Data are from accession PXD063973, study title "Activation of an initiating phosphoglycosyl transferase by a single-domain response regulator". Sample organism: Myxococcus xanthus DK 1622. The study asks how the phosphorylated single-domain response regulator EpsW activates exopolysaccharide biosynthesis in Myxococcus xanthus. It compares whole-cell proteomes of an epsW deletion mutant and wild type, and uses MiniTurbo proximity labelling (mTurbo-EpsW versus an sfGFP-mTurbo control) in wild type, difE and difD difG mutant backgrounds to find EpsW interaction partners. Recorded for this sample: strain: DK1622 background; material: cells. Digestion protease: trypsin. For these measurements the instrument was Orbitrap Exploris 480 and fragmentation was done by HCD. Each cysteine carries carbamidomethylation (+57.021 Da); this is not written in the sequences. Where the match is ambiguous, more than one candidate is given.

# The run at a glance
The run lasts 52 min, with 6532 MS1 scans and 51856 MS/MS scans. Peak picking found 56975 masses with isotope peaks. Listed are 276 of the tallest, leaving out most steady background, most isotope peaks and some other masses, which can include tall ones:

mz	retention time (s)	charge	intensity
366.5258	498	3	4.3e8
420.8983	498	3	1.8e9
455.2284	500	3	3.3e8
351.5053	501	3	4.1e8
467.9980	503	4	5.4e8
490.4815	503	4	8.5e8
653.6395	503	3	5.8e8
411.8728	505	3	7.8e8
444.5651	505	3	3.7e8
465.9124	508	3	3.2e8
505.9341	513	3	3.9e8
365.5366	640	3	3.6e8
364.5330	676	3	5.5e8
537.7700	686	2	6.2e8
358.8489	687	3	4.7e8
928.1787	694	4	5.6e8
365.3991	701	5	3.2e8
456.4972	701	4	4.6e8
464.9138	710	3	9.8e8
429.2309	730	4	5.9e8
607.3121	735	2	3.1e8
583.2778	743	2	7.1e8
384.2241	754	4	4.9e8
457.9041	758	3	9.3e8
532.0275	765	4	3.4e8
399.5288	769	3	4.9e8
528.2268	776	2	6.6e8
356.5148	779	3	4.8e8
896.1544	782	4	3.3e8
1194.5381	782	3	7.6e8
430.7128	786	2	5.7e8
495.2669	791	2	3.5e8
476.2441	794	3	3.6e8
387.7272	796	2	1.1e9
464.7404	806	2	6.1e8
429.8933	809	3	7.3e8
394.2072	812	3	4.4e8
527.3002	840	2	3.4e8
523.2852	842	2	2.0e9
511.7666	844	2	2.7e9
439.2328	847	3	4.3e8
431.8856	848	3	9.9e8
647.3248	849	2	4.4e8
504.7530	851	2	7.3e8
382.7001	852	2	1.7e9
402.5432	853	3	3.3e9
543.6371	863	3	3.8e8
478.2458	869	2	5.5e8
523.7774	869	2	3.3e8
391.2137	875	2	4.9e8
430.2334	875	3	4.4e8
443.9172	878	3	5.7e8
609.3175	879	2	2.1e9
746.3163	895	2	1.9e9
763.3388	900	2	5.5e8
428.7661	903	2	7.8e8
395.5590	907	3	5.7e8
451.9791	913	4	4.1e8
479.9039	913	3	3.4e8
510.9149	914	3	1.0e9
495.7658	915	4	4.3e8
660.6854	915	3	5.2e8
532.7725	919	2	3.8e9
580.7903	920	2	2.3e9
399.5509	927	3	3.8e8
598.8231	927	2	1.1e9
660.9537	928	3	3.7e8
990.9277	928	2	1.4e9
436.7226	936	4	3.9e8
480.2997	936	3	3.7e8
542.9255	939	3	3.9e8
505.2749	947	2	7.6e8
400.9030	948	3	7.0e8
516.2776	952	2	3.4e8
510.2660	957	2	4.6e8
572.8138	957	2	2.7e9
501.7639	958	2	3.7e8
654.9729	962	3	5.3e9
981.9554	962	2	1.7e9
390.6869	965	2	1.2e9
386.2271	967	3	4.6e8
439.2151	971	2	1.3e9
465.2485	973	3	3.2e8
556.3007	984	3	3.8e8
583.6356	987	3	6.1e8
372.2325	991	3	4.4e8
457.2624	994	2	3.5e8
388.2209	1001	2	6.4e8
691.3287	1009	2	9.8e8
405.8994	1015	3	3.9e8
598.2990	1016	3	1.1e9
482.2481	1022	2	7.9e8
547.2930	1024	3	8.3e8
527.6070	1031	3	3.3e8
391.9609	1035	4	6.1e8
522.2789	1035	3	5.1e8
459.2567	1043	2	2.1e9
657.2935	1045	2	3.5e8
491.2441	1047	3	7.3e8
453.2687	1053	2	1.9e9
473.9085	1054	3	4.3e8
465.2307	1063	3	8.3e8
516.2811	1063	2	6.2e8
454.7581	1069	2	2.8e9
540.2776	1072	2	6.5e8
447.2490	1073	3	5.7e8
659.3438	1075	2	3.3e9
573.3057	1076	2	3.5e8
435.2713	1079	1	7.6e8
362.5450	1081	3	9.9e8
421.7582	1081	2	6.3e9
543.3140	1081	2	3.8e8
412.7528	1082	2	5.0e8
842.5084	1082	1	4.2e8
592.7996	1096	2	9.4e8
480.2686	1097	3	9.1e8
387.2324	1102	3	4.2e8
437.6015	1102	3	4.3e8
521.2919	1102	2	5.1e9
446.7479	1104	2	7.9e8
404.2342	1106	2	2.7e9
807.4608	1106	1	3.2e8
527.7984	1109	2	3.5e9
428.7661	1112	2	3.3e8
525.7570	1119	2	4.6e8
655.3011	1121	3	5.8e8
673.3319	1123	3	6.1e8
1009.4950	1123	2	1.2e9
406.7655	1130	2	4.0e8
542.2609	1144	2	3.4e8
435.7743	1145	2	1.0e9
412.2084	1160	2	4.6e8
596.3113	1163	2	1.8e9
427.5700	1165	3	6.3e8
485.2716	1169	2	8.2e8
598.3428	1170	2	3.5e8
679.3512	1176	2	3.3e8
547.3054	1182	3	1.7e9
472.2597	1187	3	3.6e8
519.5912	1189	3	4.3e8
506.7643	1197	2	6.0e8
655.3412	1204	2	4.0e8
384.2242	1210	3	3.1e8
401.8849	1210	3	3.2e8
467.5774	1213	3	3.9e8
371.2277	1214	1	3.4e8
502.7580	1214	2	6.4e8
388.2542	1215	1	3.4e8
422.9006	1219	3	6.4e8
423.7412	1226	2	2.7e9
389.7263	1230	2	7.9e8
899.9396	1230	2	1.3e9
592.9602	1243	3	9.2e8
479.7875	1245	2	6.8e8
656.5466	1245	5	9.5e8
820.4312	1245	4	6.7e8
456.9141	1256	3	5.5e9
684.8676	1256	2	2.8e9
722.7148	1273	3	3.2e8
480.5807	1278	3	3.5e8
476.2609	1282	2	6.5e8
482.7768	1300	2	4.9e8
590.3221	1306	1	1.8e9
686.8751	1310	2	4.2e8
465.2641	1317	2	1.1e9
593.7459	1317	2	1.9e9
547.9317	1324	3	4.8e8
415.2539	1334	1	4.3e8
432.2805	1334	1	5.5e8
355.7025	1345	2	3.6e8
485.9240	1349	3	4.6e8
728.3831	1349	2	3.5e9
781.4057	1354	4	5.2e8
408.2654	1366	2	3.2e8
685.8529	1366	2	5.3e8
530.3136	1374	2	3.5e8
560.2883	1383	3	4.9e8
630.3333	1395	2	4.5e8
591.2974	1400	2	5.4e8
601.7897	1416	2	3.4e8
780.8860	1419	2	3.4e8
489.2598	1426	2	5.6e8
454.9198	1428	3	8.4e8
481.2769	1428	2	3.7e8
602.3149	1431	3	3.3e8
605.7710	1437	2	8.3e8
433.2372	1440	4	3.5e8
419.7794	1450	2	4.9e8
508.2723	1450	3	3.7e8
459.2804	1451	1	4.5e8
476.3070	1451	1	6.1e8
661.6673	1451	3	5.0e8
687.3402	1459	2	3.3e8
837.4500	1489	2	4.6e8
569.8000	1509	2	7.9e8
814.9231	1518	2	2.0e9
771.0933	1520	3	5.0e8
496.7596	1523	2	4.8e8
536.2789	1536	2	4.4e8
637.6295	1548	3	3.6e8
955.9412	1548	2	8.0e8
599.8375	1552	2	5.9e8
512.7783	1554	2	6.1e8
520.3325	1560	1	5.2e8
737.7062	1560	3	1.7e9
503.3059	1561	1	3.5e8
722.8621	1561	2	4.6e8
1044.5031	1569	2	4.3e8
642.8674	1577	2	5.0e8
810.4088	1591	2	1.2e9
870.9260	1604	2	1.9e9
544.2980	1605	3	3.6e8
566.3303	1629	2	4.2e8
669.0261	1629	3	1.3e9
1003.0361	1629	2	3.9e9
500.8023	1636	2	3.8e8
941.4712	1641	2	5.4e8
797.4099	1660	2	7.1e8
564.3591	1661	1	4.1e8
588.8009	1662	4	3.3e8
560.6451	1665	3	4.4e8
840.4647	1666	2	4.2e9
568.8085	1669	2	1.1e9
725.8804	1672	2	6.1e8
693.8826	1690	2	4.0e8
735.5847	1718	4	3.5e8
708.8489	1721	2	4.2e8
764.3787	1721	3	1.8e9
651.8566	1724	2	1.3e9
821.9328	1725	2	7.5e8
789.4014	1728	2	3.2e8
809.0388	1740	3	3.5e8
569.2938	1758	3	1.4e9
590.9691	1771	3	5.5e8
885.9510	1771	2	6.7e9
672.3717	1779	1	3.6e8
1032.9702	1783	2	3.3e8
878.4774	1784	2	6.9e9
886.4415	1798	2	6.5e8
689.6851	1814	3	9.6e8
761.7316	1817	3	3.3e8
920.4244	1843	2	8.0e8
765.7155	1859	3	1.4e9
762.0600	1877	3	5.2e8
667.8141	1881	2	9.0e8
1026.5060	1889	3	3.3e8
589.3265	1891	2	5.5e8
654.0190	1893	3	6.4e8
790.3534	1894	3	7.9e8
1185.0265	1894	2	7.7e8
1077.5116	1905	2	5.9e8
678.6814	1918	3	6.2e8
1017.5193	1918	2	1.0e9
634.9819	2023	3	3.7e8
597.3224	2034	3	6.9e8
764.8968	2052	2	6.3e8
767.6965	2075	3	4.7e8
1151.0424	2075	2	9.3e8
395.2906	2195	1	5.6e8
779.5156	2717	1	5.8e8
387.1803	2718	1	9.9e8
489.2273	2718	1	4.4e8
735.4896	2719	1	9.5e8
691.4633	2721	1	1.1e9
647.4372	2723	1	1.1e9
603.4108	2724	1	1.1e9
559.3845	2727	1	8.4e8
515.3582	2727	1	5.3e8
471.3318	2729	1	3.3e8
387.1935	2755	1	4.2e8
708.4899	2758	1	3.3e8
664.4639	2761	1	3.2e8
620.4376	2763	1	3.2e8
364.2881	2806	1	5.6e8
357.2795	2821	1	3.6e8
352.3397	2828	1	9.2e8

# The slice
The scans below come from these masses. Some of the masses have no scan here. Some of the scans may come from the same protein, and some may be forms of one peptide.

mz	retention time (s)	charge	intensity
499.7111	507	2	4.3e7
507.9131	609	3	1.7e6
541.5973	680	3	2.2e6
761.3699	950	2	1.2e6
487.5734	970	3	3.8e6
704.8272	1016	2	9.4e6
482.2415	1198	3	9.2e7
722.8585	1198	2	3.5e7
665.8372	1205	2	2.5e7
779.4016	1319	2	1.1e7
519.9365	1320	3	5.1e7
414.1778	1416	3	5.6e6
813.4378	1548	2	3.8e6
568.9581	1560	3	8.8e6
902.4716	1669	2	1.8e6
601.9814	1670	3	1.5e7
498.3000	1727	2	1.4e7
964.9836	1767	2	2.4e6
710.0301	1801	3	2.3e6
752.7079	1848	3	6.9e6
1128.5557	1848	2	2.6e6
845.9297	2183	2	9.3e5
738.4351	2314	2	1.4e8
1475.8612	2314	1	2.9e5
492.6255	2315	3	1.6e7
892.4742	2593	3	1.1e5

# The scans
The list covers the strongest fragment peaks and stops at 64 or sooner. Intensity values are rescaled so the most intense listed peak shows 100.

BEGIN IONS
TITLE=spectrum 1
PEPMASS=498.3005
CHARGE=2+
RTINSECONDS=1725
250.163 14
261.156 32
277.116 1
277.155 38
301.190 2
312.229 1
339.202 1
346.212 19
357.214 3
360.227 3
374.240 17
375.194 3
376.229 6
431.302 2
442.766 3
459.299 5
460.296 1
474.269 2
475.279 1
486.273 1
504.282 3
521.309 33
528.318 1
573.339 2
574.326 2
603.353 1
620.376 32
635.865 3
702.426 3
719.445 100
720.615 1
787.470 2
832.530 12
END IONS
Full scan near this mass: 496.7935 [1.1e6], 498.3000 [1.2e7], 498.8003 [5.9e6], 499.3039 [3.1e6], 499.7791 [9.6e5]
Leading candidate: YIVVFLNK
How sure: very strong, 99%
From: Elongation factor Tu 1 (tuf1, Q1D7V1) (or a close relative)
Interpreted peaks:
261.156	y2
277.155	b2
312.229	internal IVV
346.212	internal VVF
357.214	y3-NH3
360.227	y6++
374.240	y3
459.299	internal IVVF
474.269	internal VFLN
504.282	y4-NH3
521.309	y4
603.353	y5-NH3
620.376	y5
702.426	y6-NH3
719.445	y6
832.530	y7

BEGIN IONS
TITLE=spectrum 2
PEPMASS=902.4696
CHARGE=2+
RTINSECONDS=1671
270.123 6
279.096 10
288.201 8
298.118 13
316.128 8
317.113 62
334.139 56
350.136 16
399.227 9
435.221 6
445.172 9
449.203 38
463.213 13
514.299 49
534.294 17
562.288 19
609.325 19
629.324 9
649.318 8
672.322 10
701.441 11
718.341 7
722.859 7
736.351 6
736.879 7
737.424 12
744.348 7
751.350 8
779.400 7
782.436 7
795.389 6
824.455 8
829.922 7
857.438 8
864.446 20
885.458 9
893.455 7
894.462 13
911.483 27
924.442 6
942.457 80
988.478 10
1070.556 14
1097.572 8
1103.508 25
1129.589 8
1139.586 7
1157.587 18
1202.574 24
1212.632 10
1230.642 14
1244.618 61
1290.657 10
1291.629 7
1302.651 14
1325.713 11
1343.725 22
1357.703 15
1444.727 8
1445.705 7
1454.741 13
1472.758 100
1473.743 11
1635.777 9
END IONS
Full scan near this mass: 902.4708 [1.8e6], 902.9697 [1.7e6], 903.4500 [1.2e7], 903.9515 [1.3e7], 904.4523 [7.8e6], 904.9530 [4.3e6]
Leading candidate: VFLNKVDMLDDPELR
How sure: very strong, 99%
From: Elongation factor Tu 1 (tuf1, Q1D7V1) (or a close relative)
Interpreted peaks:
288.201	y2
514.299	y4
629.324	y5
701.441	b6
722.859	y12++
744.348	y6
779.400	y13++
857.438	y7
893.455	prec-H2O++
988.478	y8
1103.508	y9
1157.587	b10-H2O
1202.574	y10
1290.657	b11
1444.727	y12

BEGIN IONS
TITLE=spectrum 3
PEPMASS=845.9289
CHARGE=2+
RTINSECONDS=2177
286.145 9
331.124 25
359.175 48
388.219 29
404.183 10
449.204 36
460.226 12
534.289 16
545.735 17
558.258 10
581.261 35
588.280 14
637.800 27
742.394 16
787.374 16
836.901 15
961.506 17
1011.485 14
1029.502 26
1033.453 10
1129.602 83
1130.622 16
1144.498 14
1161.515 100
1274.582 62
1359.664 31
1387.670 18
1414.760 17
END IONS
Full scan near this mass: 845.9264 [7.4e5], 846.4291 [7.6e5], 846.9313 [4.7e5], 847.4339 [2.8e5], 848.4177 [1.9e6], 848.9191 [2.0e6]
Leading candidate: NMITGAAQMDGAILVVS
How sure: very strong, 99%
From: Elongation factor Tu 1 (tuf1, Q1D7V1) (or a close relative)
Interpreted peaks:
359.175	b3
460.226	b4
588.280	b6
787.374	b8
1033.453	b10
1144.498	b12-NH3
1161.515	b12
1274.582	b13
1387.670	b14

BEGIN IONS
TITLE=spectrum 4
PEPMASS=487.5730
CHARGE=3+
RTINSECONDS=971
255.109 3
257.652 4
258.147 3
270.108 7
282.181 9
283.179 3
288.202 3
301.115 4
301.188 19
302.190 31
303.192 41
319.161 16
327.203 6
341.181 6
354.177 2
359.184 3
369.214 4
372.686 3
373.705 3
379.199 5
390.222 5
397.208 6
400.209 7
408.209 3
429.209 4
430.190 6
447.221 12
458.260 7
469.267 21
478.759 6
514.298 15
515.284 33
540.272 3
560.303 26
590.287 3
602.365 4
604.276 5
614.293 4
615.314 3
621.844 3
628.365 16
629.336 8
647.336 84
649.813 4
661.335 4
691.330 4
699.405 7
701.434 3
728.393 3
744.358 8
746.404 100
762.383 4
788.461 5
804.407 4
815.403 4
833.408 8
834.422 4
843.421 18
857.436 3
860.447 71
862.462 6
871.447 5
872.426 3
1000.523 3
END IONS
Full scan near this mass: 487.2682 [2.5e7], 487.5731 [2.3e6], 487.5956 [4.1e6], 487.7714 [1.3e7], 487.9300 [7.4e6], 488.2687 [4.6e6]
Relative to scan 2, the neutral mass is about 343.23 Da lighter. Shared peaks include scan 2's y2, y4, y5, y6 and y7.
Leading candidate: NKVDM[Oxidation]LDDPELR
How sure: weak, 50%
Could also be: other, weak, 50%
From: Elongation factor Tu 1 (tuf1, Q1D7V1) (or a close relative), if the peptide is right
Interpreted peaks:
257.652	y4++
288.202	y2
359.184	b6++
372.686	y6++
514.298	y4
604.276	b5
629.336	y5
744.358	y6
857.436	y7

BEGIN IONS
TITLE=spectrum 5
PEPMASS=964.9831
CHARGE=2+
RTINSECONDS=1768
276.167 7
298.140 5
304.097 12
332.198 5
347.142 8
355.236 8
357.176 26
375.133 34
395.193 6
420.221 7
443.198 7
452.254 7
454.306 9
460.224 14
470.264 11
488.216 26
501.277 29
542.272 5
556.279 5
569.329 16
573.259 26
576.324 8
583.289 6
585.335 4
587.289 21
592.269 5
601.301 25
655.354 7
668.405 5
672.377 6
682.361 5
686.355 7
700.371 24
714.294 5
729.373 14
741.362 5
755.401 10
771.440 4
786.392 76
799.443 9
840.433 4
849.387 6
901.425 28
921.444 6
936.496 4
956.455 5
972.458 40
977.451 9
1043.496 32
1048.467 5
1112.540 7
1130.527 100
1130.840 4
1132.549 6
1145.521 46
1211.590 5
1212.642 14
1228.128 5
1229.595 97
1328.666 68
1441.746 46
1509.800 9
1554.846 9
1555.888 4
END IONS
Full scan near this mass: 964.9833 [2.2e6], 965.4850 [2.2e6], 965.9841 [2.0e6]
Leading candidate: MDGAILVVSAADGPMPQTR
How sure: very strong, 99%
From: Elongation factor Tu 1 (tuf1, Q1D7V1) (or a close relative)
Interpreted peaks:
276.167	y2
304.097	b3
347.142	a4
355.236	internal GAIL
357.176	internal DGAI
375.133	b4
460.224	a5
488.216	b5
501.277	y4
583.289	b6-H2O
601.301	b6
672.377	a7
682.361	b7-H2O
700.371	b7
729.373	y6
771.440	a8
786.392	y7
799.443	b8
901.425	y8
972.458	y9
1043.496	y10
1130.527	y11
1211.590	y12-H2O
1229.595	y12
1328.666	y13
1441.746	y14
1554.846	y15

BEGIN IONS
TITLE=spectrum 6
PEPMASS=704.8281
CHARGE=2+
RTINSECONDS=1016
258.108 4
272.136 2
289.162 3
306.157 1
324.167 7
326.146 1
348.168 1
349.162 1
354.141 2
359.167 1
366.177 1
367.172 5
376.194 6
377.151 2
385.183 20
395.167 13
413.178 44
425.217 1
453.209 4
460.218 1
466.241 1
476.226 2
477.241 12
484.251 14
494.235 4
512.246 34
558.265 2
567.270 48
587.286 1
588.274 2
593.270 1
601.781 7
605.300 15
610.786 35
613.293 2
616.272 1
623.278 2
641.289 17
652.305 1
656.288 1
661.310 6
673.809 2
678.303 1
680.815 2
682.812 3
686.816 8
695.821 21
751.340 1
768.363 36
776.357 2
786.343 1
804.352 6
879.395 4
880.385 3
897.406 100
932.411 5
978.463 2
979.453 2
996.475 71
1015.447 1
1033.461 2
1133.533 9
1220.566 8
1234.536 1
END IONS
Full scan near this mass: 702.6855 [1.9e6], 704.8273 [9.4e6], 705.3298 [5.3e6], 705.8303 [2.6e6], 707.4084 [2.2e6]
Leading candidate: STSHVEYQTSNR
How sure: very strong, 99%
From: Elongation factor Tu 1 (tuf1, Q1D7V1) (or a close relative)
Interpreted peaks:
258.108	b3-H2O
272.136	y2-NH3
289.162	y2
306.157	internal SHV-H2O
324.167	internal SHV
326.146	internal TSH
348.168	internal HVE-H2O
359.167	y3-NH3
366.177	internal HVE
376.194	y3
385.183	a4
395.167	b4-H2O
413.178	b4
425.217	internal TSHV
453.209	internal SHVE
460.218	y4-NH3
477.241	y4
484.251	a5
494.235	b5-H2O
512.246	b5
558.265	y9-H2O++
567.270	y9++
587.286	y5-H2O
588.274	y5-NH3
601.781	y10-H2O++
605.300	y5
610.786	y10++
613.293	a6
623.278	b6-H2O
641.289	b6
652.305	y11-H2O++
661.310	y11++
695.821	prec-H2O++
751.340	y6-NH3
768.363	y6
776.357	a7
786.343	b7-H2O
804.352	b7
879.395	y7-H2O
880.385	y7-NH3
897.406	y7
932.411	b8
978.463	y8-H2O
979.453	y8-NH3
996.475	y8
1015.447	b9-H2O
1033.461	b9
1133.533	y9
1220.566	y10
1234.536	b11

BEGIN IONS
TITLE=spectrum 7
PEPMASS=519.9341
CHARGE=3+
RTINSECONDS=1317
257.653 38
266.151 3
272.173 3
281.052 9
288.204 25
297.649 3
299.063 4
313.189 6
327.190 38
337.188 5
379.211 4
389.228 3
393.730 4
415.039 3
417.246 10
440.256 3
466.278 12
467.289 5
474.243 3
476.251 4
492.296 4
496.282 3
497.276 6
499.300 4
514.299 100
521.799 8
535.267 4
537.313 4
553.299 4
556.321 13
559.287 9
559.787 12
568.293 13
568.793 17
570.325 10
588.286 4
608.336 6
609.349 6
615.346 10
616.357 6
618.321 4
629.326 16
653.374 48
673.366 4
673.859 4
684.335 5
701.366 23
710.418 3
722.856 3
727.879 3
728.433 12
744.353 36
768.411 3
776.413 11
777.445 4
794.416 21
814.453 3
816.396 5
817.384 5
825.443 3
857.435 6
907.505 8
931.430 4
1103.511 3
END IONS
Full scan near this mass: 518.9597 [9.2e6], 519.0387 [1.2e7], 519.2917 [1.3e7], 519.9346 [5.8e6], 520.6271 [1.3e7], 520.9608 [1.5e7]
Relative to scan 2, the neutral mass is about 246.14 Da lighter. The peaks in common include scan 2's y2, y4, y5, y6, y7, y9 and y12++.
Leading candidate: LNKVDMLDDPELR
How sure: very strong, 99%
From: Elongation factor Tu 1 (tuf1, Q1D7V1) (or a close relative)
Interpreted peaks:
257.653	y4++
288.204	y2
417.246	y3
497.276	y4-NH3
514.299	y4
553.299	b5-NH3
570.325	b5
629.326	y5
684.335	b6-NH3
701.366	b6
722.856	y12++
744.353	y6
814.453	b7
857.435	y7
1103.511	y9

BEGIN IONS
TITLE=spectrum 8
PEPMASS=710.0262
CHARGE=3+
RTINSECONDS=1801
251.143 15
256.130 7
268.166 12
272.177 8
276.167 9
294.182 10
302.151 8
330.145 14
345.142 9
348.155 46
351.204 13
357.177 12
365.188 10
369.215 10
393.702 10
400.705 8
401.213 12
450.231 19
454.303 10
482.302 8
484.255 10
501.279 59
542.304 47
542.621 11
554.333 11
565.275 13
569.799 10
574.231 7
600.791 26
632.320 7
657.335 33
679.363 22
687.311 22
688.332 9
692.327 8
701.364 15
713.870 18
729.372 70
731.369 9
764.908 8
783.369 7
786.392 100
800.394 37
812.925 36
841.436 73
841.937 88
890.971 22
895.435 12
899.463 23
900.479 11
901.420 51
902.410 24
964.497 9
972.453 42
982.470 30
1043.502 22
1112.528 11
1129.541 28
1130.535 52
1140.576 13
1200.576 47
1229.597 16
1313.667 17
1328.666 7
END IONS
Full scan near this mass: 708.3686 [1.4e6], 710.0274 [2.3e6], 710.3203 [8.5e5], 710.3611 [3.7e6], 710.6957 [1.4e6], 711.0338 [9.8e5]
Against scan 5, the neutral mass is about 199.11 Da heavier. Recurring here: that scan's y6, y7, y8, y9, y10, y11, y12 and y13. Shifted by that mass: that scan's b4 to 574.231 (b6 here), b5 to 687.311 (b7 here), b6 to 800.394 (b8 here), b7 to 899.463 (b9 here).
Leading candidate: AQMDGAILVVSAADGPMPQTR
How sure: strong, 90%
From: Elongation factor Tu 1 (tuf1, Q1D7V1) (or a close relative)
Interpreted peaks:
251.143	y4++
276.167	y2
345.142	internal SAAD
357.177	internal DGAI
365.188	y6++
393.702	y7++
484.255	y4-NH3
501.279	y4
574.231	b6
632.320	y5
687.311	b7
729.372	y6
783.369	b8-NH3
786.392	y7
800.394	b8
841.937	y17++
899.463	b9
901.420	y8
972.453	y9
1043.502	y10
1112.528	y11-H2O
1130.535	y11
1229.597	y12
1328.666	y13

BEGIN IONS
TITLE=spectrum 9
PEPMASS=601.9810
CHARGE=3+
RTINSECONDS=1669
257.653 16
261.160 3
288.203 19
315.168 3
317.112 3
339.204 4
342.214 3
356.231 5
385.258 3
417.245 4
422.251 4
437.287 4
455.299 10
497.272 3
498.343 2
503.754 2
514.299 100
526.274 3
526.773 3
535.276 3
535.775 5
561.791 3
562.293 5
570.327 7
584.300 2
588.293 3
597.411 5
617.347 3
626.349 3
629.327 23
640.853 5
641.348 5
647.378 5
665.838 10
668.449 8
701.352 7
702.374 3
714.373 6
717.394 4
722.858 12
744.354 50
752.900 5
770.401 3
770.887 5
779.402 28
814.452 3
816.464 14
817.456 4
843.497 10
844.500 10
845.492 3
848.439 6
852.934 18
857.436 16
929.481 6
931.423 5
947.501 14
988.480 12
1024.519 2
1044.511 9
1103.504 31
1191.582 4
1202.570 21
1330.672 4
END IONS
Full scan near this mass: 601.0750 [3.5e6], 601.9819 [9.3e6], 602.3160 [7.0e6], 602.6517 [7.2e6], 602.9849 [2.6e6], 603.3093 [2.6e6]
The same neutral mass as scan 2, at another charge and at about the same time. The peaks in common include that scan's y5, y6, y7, y8, y9, y10, y12++ and y13++.
Leading candidate: VFLNKVDMLDDPELR
How sure: very strong, 99%
From: Elongation factor Tu 1 (tuf1, Q1D7V1) (or a close relative)
Interpreted peaks:
257.653	y4++
261.160	internal FL
288.203	y2
315.168	y5++
342.214	b3-H2O
356.231	internal LNK
417.245	y3
455.299	internal LNKV
497.272	y4-NH3
514.299	y4
629.327	y5
665.838	y11++
722.858	y12++
744.354	y6
770.401	y13-H2O++
770.887	y13-NH3++
779.402	y13++
816.464	b7
852.934	y14++
857.436	y7
929.481	b8-H2O
947.501	b8
988.480	y8
1103.504	y9
1202.570	y10
1330.672	y11

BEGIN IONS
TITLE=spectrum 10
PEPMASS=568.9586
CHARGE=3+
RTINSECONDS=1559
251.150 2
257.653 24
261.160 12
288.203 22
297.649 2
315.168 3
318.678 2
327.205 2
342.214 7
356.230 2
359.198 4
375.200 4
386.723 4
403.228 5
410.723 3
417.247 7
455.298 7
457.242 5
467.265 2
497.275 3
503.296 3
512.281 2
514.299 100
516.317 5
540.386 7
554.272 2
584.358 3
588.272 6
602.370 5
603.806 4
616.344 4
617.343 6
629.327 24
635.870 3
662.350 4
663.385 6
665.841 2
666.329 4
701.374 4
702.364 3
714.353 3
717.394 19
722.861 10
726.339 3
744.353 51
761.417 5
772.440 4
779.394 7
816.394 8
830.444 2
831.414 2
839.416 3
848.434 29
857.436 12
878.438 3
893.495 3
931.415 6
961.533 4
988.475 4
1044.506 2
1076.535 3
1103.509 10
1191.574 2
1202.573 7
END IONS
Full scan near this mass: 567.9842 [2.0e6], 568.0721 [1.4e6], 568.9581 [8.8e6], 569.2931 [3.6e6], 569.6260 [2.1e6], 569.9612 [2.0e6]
Compared with scan 9, this peptide measures about 99.07 Da lighter. The peaks in common include that scan's y6, y7, y8, y9, y10, y11++, y12++ and y13++. Shifted by that mass: that scan's b7 to 717.394 (b6 here), b8 to 848.434 (b7 here).
Leading candidate: FLNKVDMLDDPELR
How sure: very strong, 99%
From: Elongation factor Tu 1 (tuf1, Q1D7V1) (or a close relative)
Interpreted peaks:
257.653	y4++
261.160	b2
288.203	y2
315.168	y5++
342.214	internal NKV
356.230	internal LNK
359.198	b6++
375.200	b3
417.247	y3
455.298	internal LNKV
457.242	internal NKVD
497.275	y4-NH3
503.296	b4
514.299	y4
584.358	b5-H2O
602.370	b5
629.327	y5
665.841	y11++
714.353	y12-NH3++
717.394	b6
722.861	y12++
726.339	y6-H2O
744.353	y6
779.394	y13++
831.414	b7-NH3
839.416	y7-H2O
848.434	b7
857.436	y7
988.475	y8
1076.535	b9
1103.509	y9
1191.574	b10
1202.573	y10

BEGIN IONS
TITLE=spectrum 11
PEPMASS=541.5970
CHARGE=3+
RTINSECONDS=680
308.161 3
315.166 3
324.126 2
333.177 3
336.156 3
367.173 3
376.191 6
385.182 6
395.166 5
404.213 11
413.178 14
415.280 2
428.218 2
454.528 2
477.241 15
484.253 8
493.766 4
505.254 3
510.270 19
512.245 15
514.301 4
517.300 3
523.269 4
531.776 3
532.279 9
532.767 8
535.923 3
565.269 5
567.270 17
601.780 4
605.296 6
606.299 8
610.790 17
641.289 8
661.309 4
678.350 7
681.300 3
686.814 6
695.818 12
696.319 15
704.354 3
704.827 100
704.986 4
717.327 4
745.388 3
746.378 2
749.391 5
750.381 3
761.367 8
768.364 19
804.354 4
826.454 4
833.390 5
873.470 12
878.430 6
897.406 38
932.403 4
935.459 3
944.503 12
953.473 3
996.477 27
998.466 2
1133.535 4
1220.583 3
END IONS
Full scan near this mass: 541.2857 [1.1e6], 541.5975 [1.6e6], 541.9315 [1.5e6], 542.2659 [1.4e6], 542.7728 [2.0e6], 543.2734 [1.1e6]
Against scan 6, the neutral mass is about 214.13 Da heavier. Shared peaks include scan 6's y5, y6, y7, y8, y9, y9++, y10++ and y11++.
Leading candidate: TISTSHVEYQTSNR
How sure: very strong, 99%
From: Elongation factor Tu 1 (tuf1, Q1D7V1) (or a close relative)
Interpreted peaks:
376.191	y3
413.178	internal STSH
428.218	b8++
477.241	y4
535.923	prec-NH3+++
565.269	b10-NH3++
567.270	y9++
601.780	y10-H2O++
605.296	y5
610.790	y10++
661.309	y11++
695.818	y12-H2O++
696.319	y12-NH3++
704.827	y12++
761.367	y13++
768.364	y6
897.406	y7
996.477	y8
1133.535	y9

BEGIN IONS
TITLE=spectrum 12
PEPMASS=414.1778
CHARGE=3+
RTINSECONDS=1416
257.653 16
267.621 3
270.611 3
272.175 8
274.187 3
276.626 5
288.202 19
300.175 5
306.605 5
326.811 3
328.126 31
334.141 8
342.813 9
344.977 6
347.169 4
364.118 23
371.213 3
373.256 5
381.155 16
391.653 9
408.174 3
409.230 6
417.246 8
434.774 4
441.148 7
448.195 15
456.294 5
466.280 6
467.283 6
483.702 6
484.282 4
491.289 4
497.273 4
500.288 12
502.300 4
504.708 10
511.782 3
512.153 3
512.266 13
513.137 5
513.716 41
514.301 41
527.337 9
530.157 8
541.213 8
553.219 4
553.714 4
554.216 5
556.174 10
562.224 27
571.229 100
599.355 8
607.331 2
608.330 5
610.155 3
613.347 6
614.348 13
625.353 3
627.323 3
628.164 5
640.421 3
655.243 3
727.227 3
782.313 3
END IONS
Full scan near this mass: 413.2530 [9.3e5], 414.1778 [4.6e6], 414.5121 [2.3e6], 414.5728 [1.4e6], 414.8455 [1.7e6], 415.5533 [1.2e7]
Relative to scan 7, this peptide measures about 317.27 Da lighter. Recurring here: scan 7's y2, y3, y4 and y4++.
Leading candidate: VDMLDDPELR + a calcium ion in place of two protons (+37.947 Da) (site open)
How sure: strong, 90%
From: Elongation factor Tu 1 (tuf1, Q1D7V1) (or a close relative)
Interpreted peaks:
257.653	y4++
288.202	y2
342.813	y8+++
381.155	y9+++
391.653	y6++
408.174	prec-H2O+++
417.246	y3
448.195	y7++
497.273	y4-NH3
504.708	y8-H2O++
513.716	y8++
514.301	y4
562.224	y9-H2O++
571.229	y9++
727.227	b6

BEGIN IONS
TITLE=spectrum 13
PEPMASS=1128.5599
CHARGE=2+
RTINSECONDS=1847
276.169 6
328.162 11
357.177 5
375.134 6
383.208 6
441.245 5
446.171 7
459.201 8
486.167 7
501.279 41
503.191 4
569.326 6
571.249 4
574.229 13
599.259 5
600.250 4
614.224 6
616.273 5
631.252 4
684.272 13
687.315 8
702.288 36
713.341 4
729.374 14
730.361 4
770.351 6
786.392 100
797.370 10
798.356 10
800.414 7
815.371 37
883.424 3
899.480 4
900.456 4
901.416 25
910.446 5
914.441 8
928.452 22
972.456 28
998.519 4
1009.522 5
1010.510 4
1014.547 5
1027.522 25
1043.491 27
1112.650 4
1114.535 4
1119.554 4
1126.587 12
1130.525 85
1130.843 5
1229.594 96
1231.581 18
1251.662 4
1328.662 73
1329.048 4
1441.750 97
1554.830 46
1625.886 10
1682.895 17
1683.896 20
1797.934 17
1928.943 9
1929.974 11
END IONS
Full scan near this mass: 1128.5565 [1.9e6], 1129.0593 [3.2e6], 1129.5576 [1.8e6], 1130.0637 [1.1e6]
Compared with scan 8, the neutral mass is about 128.05 Da heavier. The peaks in common include that scan's y6, y7, y8, y9, y10, y11, y12 and y13. Shifted by that mass: that scan's b6 to 702.288 (b8 here), b7 to 815.371 (b9 here), b8 to 928.452 (b10 here), b9 to 1027.522 (b11 here).
Leading candidate: GAAQMDGAILVVSAADGPMPQTR
How sure: very strong, 99%
From: Elongation factor Tu 1 (tuf1, Q1D7V1) (or a close relative)
Interpreted peaks:
276.169	y2
328.162	b4
357.177	internal DGAI
375.134	internal QMD
446.171	internal AQMD
459.201	b5
501.279	y4
574.229	b6
614.224	b7-NH3
631.252	b7
684.272	b8-H2O
702.288	b8
729.374	y6
786.392	y7
797.370	b9-H2O
798.356	b9-NH3
815.371	b9
900.456	a10
901.416	y8
910.446	b10-H2O
928.452	b10
972.456	y9
1009.522	b11-H2O
1010.510	b11-NH3
1027.522	b11
1043.491	y10
1119.554	prec-H2O++
1126.587	b12
1130.525	y11
1229.594	y12
1328.662	y13
1441.750	y14
1554.830	y15
1625.886	y16
1682.895	y17
1683.896	y17 iso1
1797.934	y18
1928.943	y19

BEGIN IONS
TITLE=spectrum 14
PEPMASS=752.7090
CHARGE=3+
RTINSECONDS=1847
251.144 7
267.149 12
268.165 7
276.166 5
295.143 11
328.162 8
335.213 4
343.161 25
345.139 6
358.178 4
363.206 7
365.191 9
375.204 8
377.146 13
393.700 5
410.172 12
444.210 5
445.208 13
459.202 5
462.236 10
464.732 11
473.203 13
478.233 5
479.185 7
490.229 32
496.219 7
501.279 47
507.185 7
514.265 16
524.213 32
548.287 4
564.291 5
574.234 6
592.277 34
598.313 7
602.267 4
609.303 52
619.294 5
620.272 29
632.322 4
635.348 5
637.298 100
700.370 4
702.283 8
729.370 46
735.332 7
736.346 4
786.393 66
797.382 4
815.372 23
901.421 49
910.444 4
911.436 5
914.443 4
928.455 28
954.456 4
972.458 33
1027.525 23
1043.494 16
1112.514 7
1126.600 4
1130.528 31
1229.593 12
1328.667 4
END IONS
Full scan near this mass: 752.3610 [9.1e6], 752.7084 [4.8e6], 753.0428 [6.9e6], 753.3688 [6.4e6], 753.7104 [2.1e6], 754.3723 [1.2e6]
The same neutral mass as scan 13, in a different charge state and at about the same time. Shared peaks include scan 13's y6, y7, y8, y9, y10, y11, y12 and y13.
Leading candidate: GAAQMDGAILVVSAADGPMPQTR
How sure: very strong, 99%
From: Elongation factor Tu 1 (tuf1, Q1D7V1) (or a close relative)
Interpreted peaks:
251.144	y4++
276.166	y2
328.162	b4
345.139	internal SAAD
365.191	y6++
393.700	y7++
459.202	b5
501.279	y4
574.234	b6
632.322	y5
702.283	b8
729.370	y6
786.393	y7
815.372	b9
901.421	y8
910.444	b10-H2O
911.436	b10-NH3
928.455	b10
954.456	y9-H2O
972.458	y9
1027.525	b11
1043.494	y10
1112.514	y11-H2O
1126.600	b12
1130.528	y11
1229.593	y12
1328.667	y13

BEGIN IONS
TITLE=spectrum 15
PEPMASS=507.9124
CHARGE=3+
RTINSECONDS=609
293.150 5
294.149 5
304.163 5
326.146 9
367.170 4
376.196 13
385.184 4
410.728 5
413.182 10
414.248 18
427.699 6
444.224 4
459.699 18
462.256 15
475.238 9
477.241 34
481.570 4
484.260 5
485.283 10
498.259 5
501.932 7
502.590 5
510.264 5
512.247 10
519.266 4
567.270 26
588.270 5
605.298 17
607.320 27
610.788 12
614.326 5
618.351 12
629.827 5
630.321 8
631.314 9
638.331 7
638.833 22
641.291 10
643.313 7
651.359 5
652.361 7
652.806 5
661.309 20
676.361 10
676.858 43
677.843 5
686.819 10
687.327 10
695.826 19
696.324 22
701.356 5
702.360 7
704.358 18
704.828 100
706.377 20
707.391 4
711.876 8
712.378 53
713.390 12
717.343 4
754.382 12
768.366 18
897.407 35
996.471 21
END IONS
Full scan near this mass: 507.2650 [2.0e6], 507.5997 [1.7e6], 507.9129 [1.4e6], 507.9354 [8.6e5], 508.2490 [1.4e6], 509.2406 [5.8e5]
Against scan 11, the neutral mass is about 101.05 Da lighter. Shared peaks include scan 11's y5, y6, y7, y8, y9++, y10++, y11++ and y12++.
Leading candidate: ISTSHVEYQTSNR
How sure: very strong, 99%
From: Elongation factor Tu 1 (tuf1, Q1D7V1) (or a close relative)
Interpreted peaks:
294.149	y5-H2O++
304.163	b6-H2O++
326.146	internal TSH
376.196	y3
413.182	internal STSH
477.241	y4
567.270	y9++
588.270	y5-NH3
605.298	y5
607.320	b6-H2O
610.788	y10++
652.806	y11-NH3++
661.309	y11++
695.826	y12-H2O++
696.324	y12-NH3++
704.828	y12++
754.382	b7
768.366	y6
897.407	y7
996.471	y8

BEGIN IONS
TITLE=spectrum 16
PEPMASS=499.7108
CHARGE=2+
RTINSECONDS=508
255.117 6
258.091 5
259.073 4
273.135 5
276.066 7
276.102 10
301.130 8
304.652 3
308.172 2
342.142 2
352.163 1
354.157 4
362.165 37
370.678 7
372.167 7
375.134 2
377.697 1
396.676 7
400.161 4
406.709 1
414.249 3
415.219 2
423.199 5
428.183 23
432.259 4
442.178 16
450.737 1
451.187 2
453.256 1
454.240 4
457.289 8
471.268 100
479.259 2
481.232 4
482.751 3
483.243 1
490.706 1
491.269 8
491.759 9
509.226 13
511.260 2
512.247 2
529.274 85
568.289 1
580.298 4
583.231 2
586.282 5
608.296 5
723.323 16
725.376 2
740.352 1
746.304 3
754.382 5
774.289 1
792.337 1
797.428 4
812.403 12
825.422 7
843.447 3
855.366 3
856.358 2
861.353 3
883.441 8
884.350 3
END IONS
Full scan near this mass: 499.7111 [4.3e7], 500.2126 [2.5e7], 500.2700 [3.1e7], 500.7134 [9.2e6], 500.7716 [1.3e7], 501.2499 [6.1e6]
Leading candidate: HYAHVDCP
How sure: very strong, 99%
From: Elongation factor Tu 1 (tuf1, Q1D7V1) (or a close relative)
Interpreted peaks:
255.117	b4++
258.091	y2-H2O
273.135	a2
276.102	y2
301.130	b2
304.652	b5++
308.172	internal AHV
352.163	internal HVD
354.157	b3-H2O
362.165	b6++
372.167	b3
375.134	internal VDC
423.199	internal AHVD
442.178	b7++
481.232	a4
490.706	prec-H2O++
509.226	b4
580.298	a5
608.296	b5
723.323	b6
861.353	y7

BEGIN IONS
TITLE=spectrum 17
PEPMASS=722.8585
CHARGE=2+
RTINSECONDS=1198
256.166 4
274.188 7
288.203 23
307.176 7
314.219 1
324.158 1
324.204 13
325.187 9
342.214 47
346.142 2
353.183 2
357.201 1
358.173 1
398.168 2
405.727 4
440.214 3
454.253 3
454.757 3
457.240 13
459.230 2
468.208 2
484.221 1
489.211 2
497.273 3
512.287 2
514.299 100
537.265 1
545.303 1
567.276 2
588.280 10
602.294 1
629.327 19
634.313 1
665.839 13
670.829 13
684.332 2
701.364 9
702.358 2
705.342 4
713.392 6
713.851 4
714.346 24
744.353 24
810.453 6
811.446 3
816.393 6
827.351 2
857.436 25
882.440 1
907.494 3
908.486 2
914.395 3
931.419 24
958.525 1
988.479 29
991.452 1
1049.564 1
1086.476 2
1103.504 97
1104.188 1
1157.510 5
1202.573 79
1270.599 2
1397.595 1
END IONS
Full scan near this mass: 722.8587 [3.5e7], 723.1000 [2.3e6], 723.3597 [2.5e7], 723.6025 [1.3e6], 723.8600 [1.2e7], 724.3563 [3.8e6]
Relative to scan 7, the neutral mass is about 113.08 Da lighter. The peaks in common include that scan's y2, y4, y5, y6, y7 and y9. Moved by the same mass: that scan's b5 to 457.240 (b4 here), b6 to 588.280 (b5 here), b7 to 701.364 (b6 here).
Leading candidate: NKVDMLDDPELR
How sure: very strong, 99%
From: Elongation factor Tu 1 (tuf1, Q1D7V1) (or a close relative)
Interpreted peaks:
288.203	y2
314.219	a3
324.204	b3-H2O
325.187	b3-NH3
342.214	b3
346.142	internal VDM
440.214	b4-NH3
457.240	b4
459.230	internal VDML
497.273	y4-NH3
514.299	y4
588.280	b5
629.327	y5
665.839	y11++
701.364	b6
713.851	prec-H2O++
714.346	prec-NH3++
744.353	y6
816.393	b7
857.436	y7
914.395	b8-NH3
931.419	b8
988.479	y8
1086.476	y9-NH3
1103.504	y9
1157.510	b10
1202.573	y10
1270.599	b11

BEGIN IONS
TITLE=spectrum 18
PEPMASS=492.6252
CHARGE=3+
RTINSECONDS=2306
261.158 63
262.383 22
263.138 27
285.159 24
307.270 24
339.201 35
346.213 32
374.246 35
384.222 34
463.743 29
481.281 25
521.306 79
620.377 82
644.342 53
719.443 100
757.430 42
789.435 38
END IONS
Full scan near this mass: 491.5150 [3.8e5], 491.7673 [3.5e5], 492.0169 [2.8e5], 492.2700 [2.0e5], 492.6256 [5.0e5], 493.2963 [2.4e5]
Relative to scan 1, the neutral mass is about 480.27 Da heavier. Recurring here: that scan's y2, y3, y4, y5 and y6. Moved by the same mass: scan 1's b2 to 757.430 (b7 here).
Leading candidate: QVGVPYIVVFLNK
How sure: very strong, 99%
From: Elongation factor Tu 1 (tuf1, Q1D7V1) (or a close relative)
Interpreted peaks:
261.158	y2
285.159	b3
346.213	internal VVF
374.246	y3
384.222	b4
481.281	b5
521.306	y4
620.377	y5
644.342	b6
719.443	y6
757.430	b7

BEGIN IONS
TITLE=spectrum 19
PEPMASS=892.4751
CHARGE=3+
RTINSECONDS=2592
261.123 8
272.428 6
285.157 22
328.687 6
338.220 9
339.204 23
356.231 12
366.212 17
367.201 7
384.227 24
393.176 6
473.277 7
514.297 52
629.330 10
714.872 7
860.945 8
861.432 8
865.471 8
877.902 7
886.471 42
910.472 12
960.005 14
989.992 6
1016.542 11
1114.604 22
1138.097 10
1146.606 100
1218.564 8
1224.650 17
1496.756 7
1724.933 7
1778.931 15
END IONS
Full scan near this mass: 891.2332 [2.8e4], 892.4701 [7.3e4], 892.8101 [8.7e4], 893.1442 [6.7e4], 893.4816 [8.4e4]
Leading candidate: QVGVPYIVVFLNKVDM[Oxidation]LDDPELR
How sure: strong, 90%
From: Elongation factor Tu 1 (tuf1, Q1D7V1) (or a close relative)
Interpreted peaks:
261.123	internal PY
285.157	b3
356.231	a4
366.212	b4-H2O
367.201	b4-NH3
384.227	b4
473.277	internal VPYI
514.297	y4
629.330	y5
860.945	y14++
886.471	prec-H2O+++
910.472	y15++
960.005	y16++
1016.542	y17++
1114.604	y19-CH4SO++
1138.097	y19-NH3++
1146.606	y19++
1218.564	y10
1224.650	y21++

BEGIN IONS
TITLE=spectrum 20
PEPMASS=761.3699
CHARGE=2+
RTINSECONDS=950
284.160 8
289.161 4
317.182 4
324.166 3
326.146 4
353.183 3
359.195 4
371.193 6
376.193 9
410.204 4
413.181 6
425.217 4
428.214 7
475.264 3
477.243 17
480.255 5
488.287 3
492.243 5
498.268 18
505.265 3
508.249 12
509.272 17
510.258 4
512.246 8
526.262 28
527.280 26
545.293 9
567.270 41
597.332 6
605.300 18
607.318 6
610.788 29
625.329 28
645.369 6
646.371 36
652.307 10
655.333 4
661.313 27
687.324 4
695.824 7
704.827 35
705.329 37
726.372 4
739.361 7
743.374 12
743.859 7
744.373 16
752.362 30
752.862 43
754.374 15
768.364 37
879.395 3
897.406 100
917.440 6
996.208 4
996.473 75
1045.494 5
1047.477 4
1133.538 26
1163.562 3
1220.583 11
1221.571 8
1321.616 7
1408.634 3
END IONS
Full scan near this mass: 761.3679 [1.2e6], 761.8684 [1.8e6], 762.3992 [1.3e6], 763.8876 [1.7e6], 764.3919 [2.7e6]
The same neutral mass as scan 15, in a different charge state, but 6 min later. The peaks in common include that scan's y5, y6, y7, y8, y9++, y10++, y11++ and y12++.
Leading candidate: ISTSHVEYQTSNR
How sure: very strong, 99%
From: Elongation factor Tu 1 (tuf1, Q1D7V1) (or a close relative)
Interpreted peaks:
284.160	b3-H2O
289.161	y2
324.166	internal SHV
326.146	internal TSH
371.193	b4-H2O
376.193	y3
413.181	internal STSH
425.217	internal TSHV
477.243	y4
498.268	a5
508.249	b5-H2O
526.262	b5
567.270	y9++
597.332	a6
605.300	y5
607.318	b6-H2O
610.788	y10++
625.329	b6
652.307	y11-H2O++
661.313	y11++
695.824	y12-H2O++
704.827	y12++
705.329	y12++ iso1
752.362	prec-H2O++
752.862	prec-NH3++
754.374	b7
768.364	y6
879.395	y7-H2O
897.406	y7
917.440	b8
996.473	y8
1045.494	b9
1133.538	y9
1321.616	y11
1408.634	y12

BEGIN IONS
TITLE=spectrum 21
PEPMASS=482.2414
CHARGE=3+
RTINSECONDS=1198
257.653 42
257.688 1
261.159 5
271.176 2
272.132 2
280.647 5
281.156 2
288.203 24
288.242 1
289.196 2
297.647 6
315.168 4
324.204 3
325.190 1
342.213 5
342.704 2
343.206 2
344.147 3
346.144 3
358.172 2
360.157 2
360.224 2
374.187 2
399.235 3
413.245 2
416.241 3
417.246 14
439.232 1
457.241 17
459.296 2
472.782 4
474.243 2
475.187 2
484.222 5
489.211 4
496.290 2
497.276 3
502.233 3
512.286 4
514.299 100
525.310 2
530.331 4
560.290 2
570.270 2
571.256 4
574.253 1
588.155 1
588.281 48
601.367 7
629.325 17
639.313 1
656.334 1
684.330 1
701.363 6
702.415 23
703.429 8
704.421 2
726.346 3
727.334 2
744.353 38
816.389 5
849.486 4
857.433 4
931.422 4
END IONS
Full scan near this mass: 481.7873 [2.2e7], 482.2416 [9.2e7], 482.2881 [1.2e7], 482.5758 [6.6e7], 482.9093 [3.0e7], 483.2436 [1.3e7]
Same neutral mass as scan 17, in a different charge state and at about the same time. The peaks in common include that scan's b6, b7, b8, y2, y4, y5, y6 and y7.
Leading candidate: NKVDMLDDPELR
How sure: very strong, 99%
From: Elongation factor Tu 1 (tuf1, Q1D7V1) (or a close relative)
Interpreted peaks:
257.653	y4++
271.176	y2-NH3
288.203	y2
315.168	y5++
324.204	b3-H2O
325.190	b3-NH3
342.213	b3
344.147	internal LDD
346.144	internal VDM
360.157	internal DML
399.235	y3-H2O
417.246	y3
439.232	b4-H2O
457.241	b4
475.187	internal DMLD
496.290	y4-H2O
497.276	y4-NH3
514.299	y4
560.290	a5
570.270	b5-H2O
571.256	b5-NH3
588.281	b5
629.325	y5
701.363	b6
726.346	y6-H2O
744.353	y6
816.389	b7
857.433	y7
931.422	b8

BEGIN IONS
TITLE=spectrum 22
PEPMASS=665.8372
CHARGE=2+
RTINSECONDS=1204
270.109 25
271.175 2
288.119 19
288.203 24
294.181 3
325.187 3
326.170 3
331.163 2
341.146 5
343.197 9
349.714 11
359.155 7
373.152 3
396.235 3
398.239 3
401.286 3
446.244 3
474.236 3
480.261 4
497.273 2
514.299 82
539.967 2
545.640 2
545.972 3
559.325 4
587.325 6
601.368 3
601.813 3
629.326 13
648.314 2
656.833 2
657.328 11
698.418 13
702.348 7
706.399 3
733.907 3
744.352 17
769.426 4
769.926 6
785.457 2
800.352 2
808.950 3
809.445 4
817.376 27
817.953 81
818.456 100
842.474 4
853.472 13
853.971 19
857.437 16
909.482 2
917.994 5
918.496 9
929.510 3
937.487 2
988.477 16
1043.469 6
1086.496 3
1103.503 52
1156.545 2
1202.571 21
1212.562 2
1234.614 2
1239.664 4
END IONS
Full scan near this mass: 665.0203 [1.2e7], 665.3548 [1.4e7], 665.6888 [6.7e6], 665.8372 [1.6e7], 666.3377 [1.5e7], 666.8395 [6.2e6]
Against scan 21, this peptide measures about 114.04 Da lighter. Recurring here: that scan's y2, y4, y5, y6 and y7. Moved by the same mass: scan 21's b4 to 343.197 (b3 here), b5 to 474.236 (b4 here), b6 to 587.325 (b5 here), b7 to 702.348 (b6 here), b8 to 817.376 (b7 here).
Leading candidate: KVDMLDDPELR
How sure: very strong, 99%
From: Elongation factor Tu 1 (tuf1, Q1D7V1) (or a close relative)
Interpreted peaks:
271.175	y2-NH3
288.203	y2
325.187	b3-H2O
326.170	b3-NH3
343.197	b3
446.244	a4
474.236	b4
497.273	y4-NH3
514.299	y4
559.325	a5
587.325	b5
629.326	y5
656.833	prec-H2O++
657.328	prec-NH3++
702.348	b6
744.352	y6
800.352	b7-NH3
817.376	b7
857.437	y7
988.477	y8
1043.469	b9
1103.503	y9
1156.545	b10
1202.571	y10

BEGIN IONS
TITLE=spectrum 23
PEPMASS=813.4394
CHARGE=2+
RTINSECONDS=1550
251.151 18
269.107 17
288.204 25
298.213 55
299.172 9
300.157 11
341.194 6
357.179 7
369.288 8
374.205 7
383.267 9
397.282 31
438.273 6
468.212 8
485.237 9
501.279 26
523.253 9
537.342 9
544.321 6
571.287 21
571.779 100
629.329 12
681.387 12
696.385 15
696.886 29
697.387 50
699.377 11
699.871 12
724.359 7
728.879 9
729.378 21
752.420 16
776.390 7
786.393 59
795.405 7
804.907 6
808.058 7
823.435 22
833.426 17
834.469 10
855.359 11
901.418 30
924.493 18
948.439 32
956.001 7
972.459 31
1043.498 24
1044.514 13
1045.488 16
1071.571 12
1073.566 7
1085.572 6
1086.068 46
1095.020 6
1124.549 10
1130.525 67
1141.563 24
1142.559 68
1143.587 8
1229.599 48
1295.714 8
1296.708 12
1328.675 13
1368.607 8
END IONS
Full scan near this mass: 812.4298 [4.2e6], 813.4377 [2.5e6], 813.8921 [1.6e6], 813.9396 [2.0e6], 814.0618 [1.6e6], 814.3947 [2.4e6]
Compared with scan 5, this peptide measures about 303.09 Da lighter. Shared peaks include that scan's y6, y7, y8, y9, y10, y11, y12 and y13. Shifted by that mass: scan 5's b6 to 298.213 (b3 here), b7 to 397.282 (b4 here).
Leading candidate: AILVVSAADGPMPQTR
How sure: very strong, 99%
From: Elongation factor Tu 1 (tuf1, Q1D7V1) (or a close relative)
Interpreted peaks:
298.213	b3
369.288	a4
397.282	b4
501.279	y4
729.378	y6
786.393	y7
901.418	y8
972.459	y9
1043.498	y10
1130.525	y11
1229.599	y12
1328.675	y13

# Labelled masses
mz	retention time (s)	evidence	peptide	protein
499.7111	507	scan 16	HYAHVDCP	tuf1 (or a close relative)
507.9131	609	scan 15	ISTSHVEYQTSNR	tuf1 (or a close relative)
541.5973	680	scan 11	TISTSHVEYQTSNR	tuf1 (or a close relative)
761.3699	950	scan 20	ISTSHVEYQTSNR	tuf1 (or a close relative)
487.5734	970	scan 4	NKVDM[Oxidation]LDDPELR (uncertain)	tuf1 (or a close relative), if the peptide is right
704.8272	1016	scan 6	STSHVEYQTSNR	tuf1 (or a close relative)
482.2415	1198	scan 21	NKVDMLDDPELR	tuf1 (or a close relative)
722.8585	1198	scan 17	NKVDMLDDPELR	tuf1 (or a close relative)
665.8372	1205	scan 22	KVDMLDDPELR	tuf1 (or a close relative)
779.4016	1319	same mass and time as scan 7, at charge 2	LNKVDMLDDPELR	tuf1 (or a close relative)
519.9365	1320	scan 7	LNKVDMLDDPELR	tuf1 (or a close relative)
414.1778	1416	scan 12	VDMLDDPELR with a calcium ion in place of two protons (+37.947 Da) (unlocalised)	tuf1 (or a close relative)
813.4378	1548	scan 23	AILVVSAADGPMPQTR	tuf1 (or a close relative)
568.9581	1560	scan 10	FLNKVDMLDDPELR	tuf1 (or a close relative)
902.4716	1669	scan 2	VFLNKVDMLDDPELR	tuf1 (or a close relative)
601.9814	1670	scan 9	VFLNKVDMLDDPELR	tuf1 (or a close relative)
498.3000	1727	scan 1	YIVVFLNK	tuf1 (or a close relative)
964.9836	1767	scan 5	MDGAILVVSAADGPMPQTR	tuf1 (or a close relative)
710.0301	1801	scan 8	AQMDGAILVVSAADGPMPQTR	tuf1 (or a close relative)
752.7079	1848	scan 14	GAAQMDGAILVVSAADGPMPQTR	tuf1 (or a close relative)
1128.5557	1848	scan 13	GAAQMDGAILVVSAADGPMPQTR	tuf1 (or a close relative)
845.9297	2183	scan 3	NMITGAAQMDGAILVVS	tuf1 (or a close relative)
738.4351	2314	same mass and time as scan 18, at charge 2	QVGVPYIVVFLNK	tuf1 (or a close relative)
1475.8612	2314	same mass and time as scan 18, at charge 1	QVGVPYIVVFLNK	tuf1 (or a close relative)
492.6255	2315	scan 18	QVGVPYIVVFLNK	tuf1 (or a close relative)
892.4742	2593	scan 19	QVGVPYIVVFLNKVDM[Oxidation]LDDPELR	tuf1 (or a close relative)

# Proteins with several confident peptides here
- Scans 1, 2, 3, 5, 6, 7, 8, 9, 10, 11, 12, 13, 14, 15, 16, 17, 18, 19, 20, 21, 22 and 23: 18 peptides of Elongation factor Tu 1 (tuf1, Q1D7V1). These scans cover residues 62-83, 91-117 and 125-147 of its 396 residues. Each could also come from a close relative. Scan 4 may belong here too.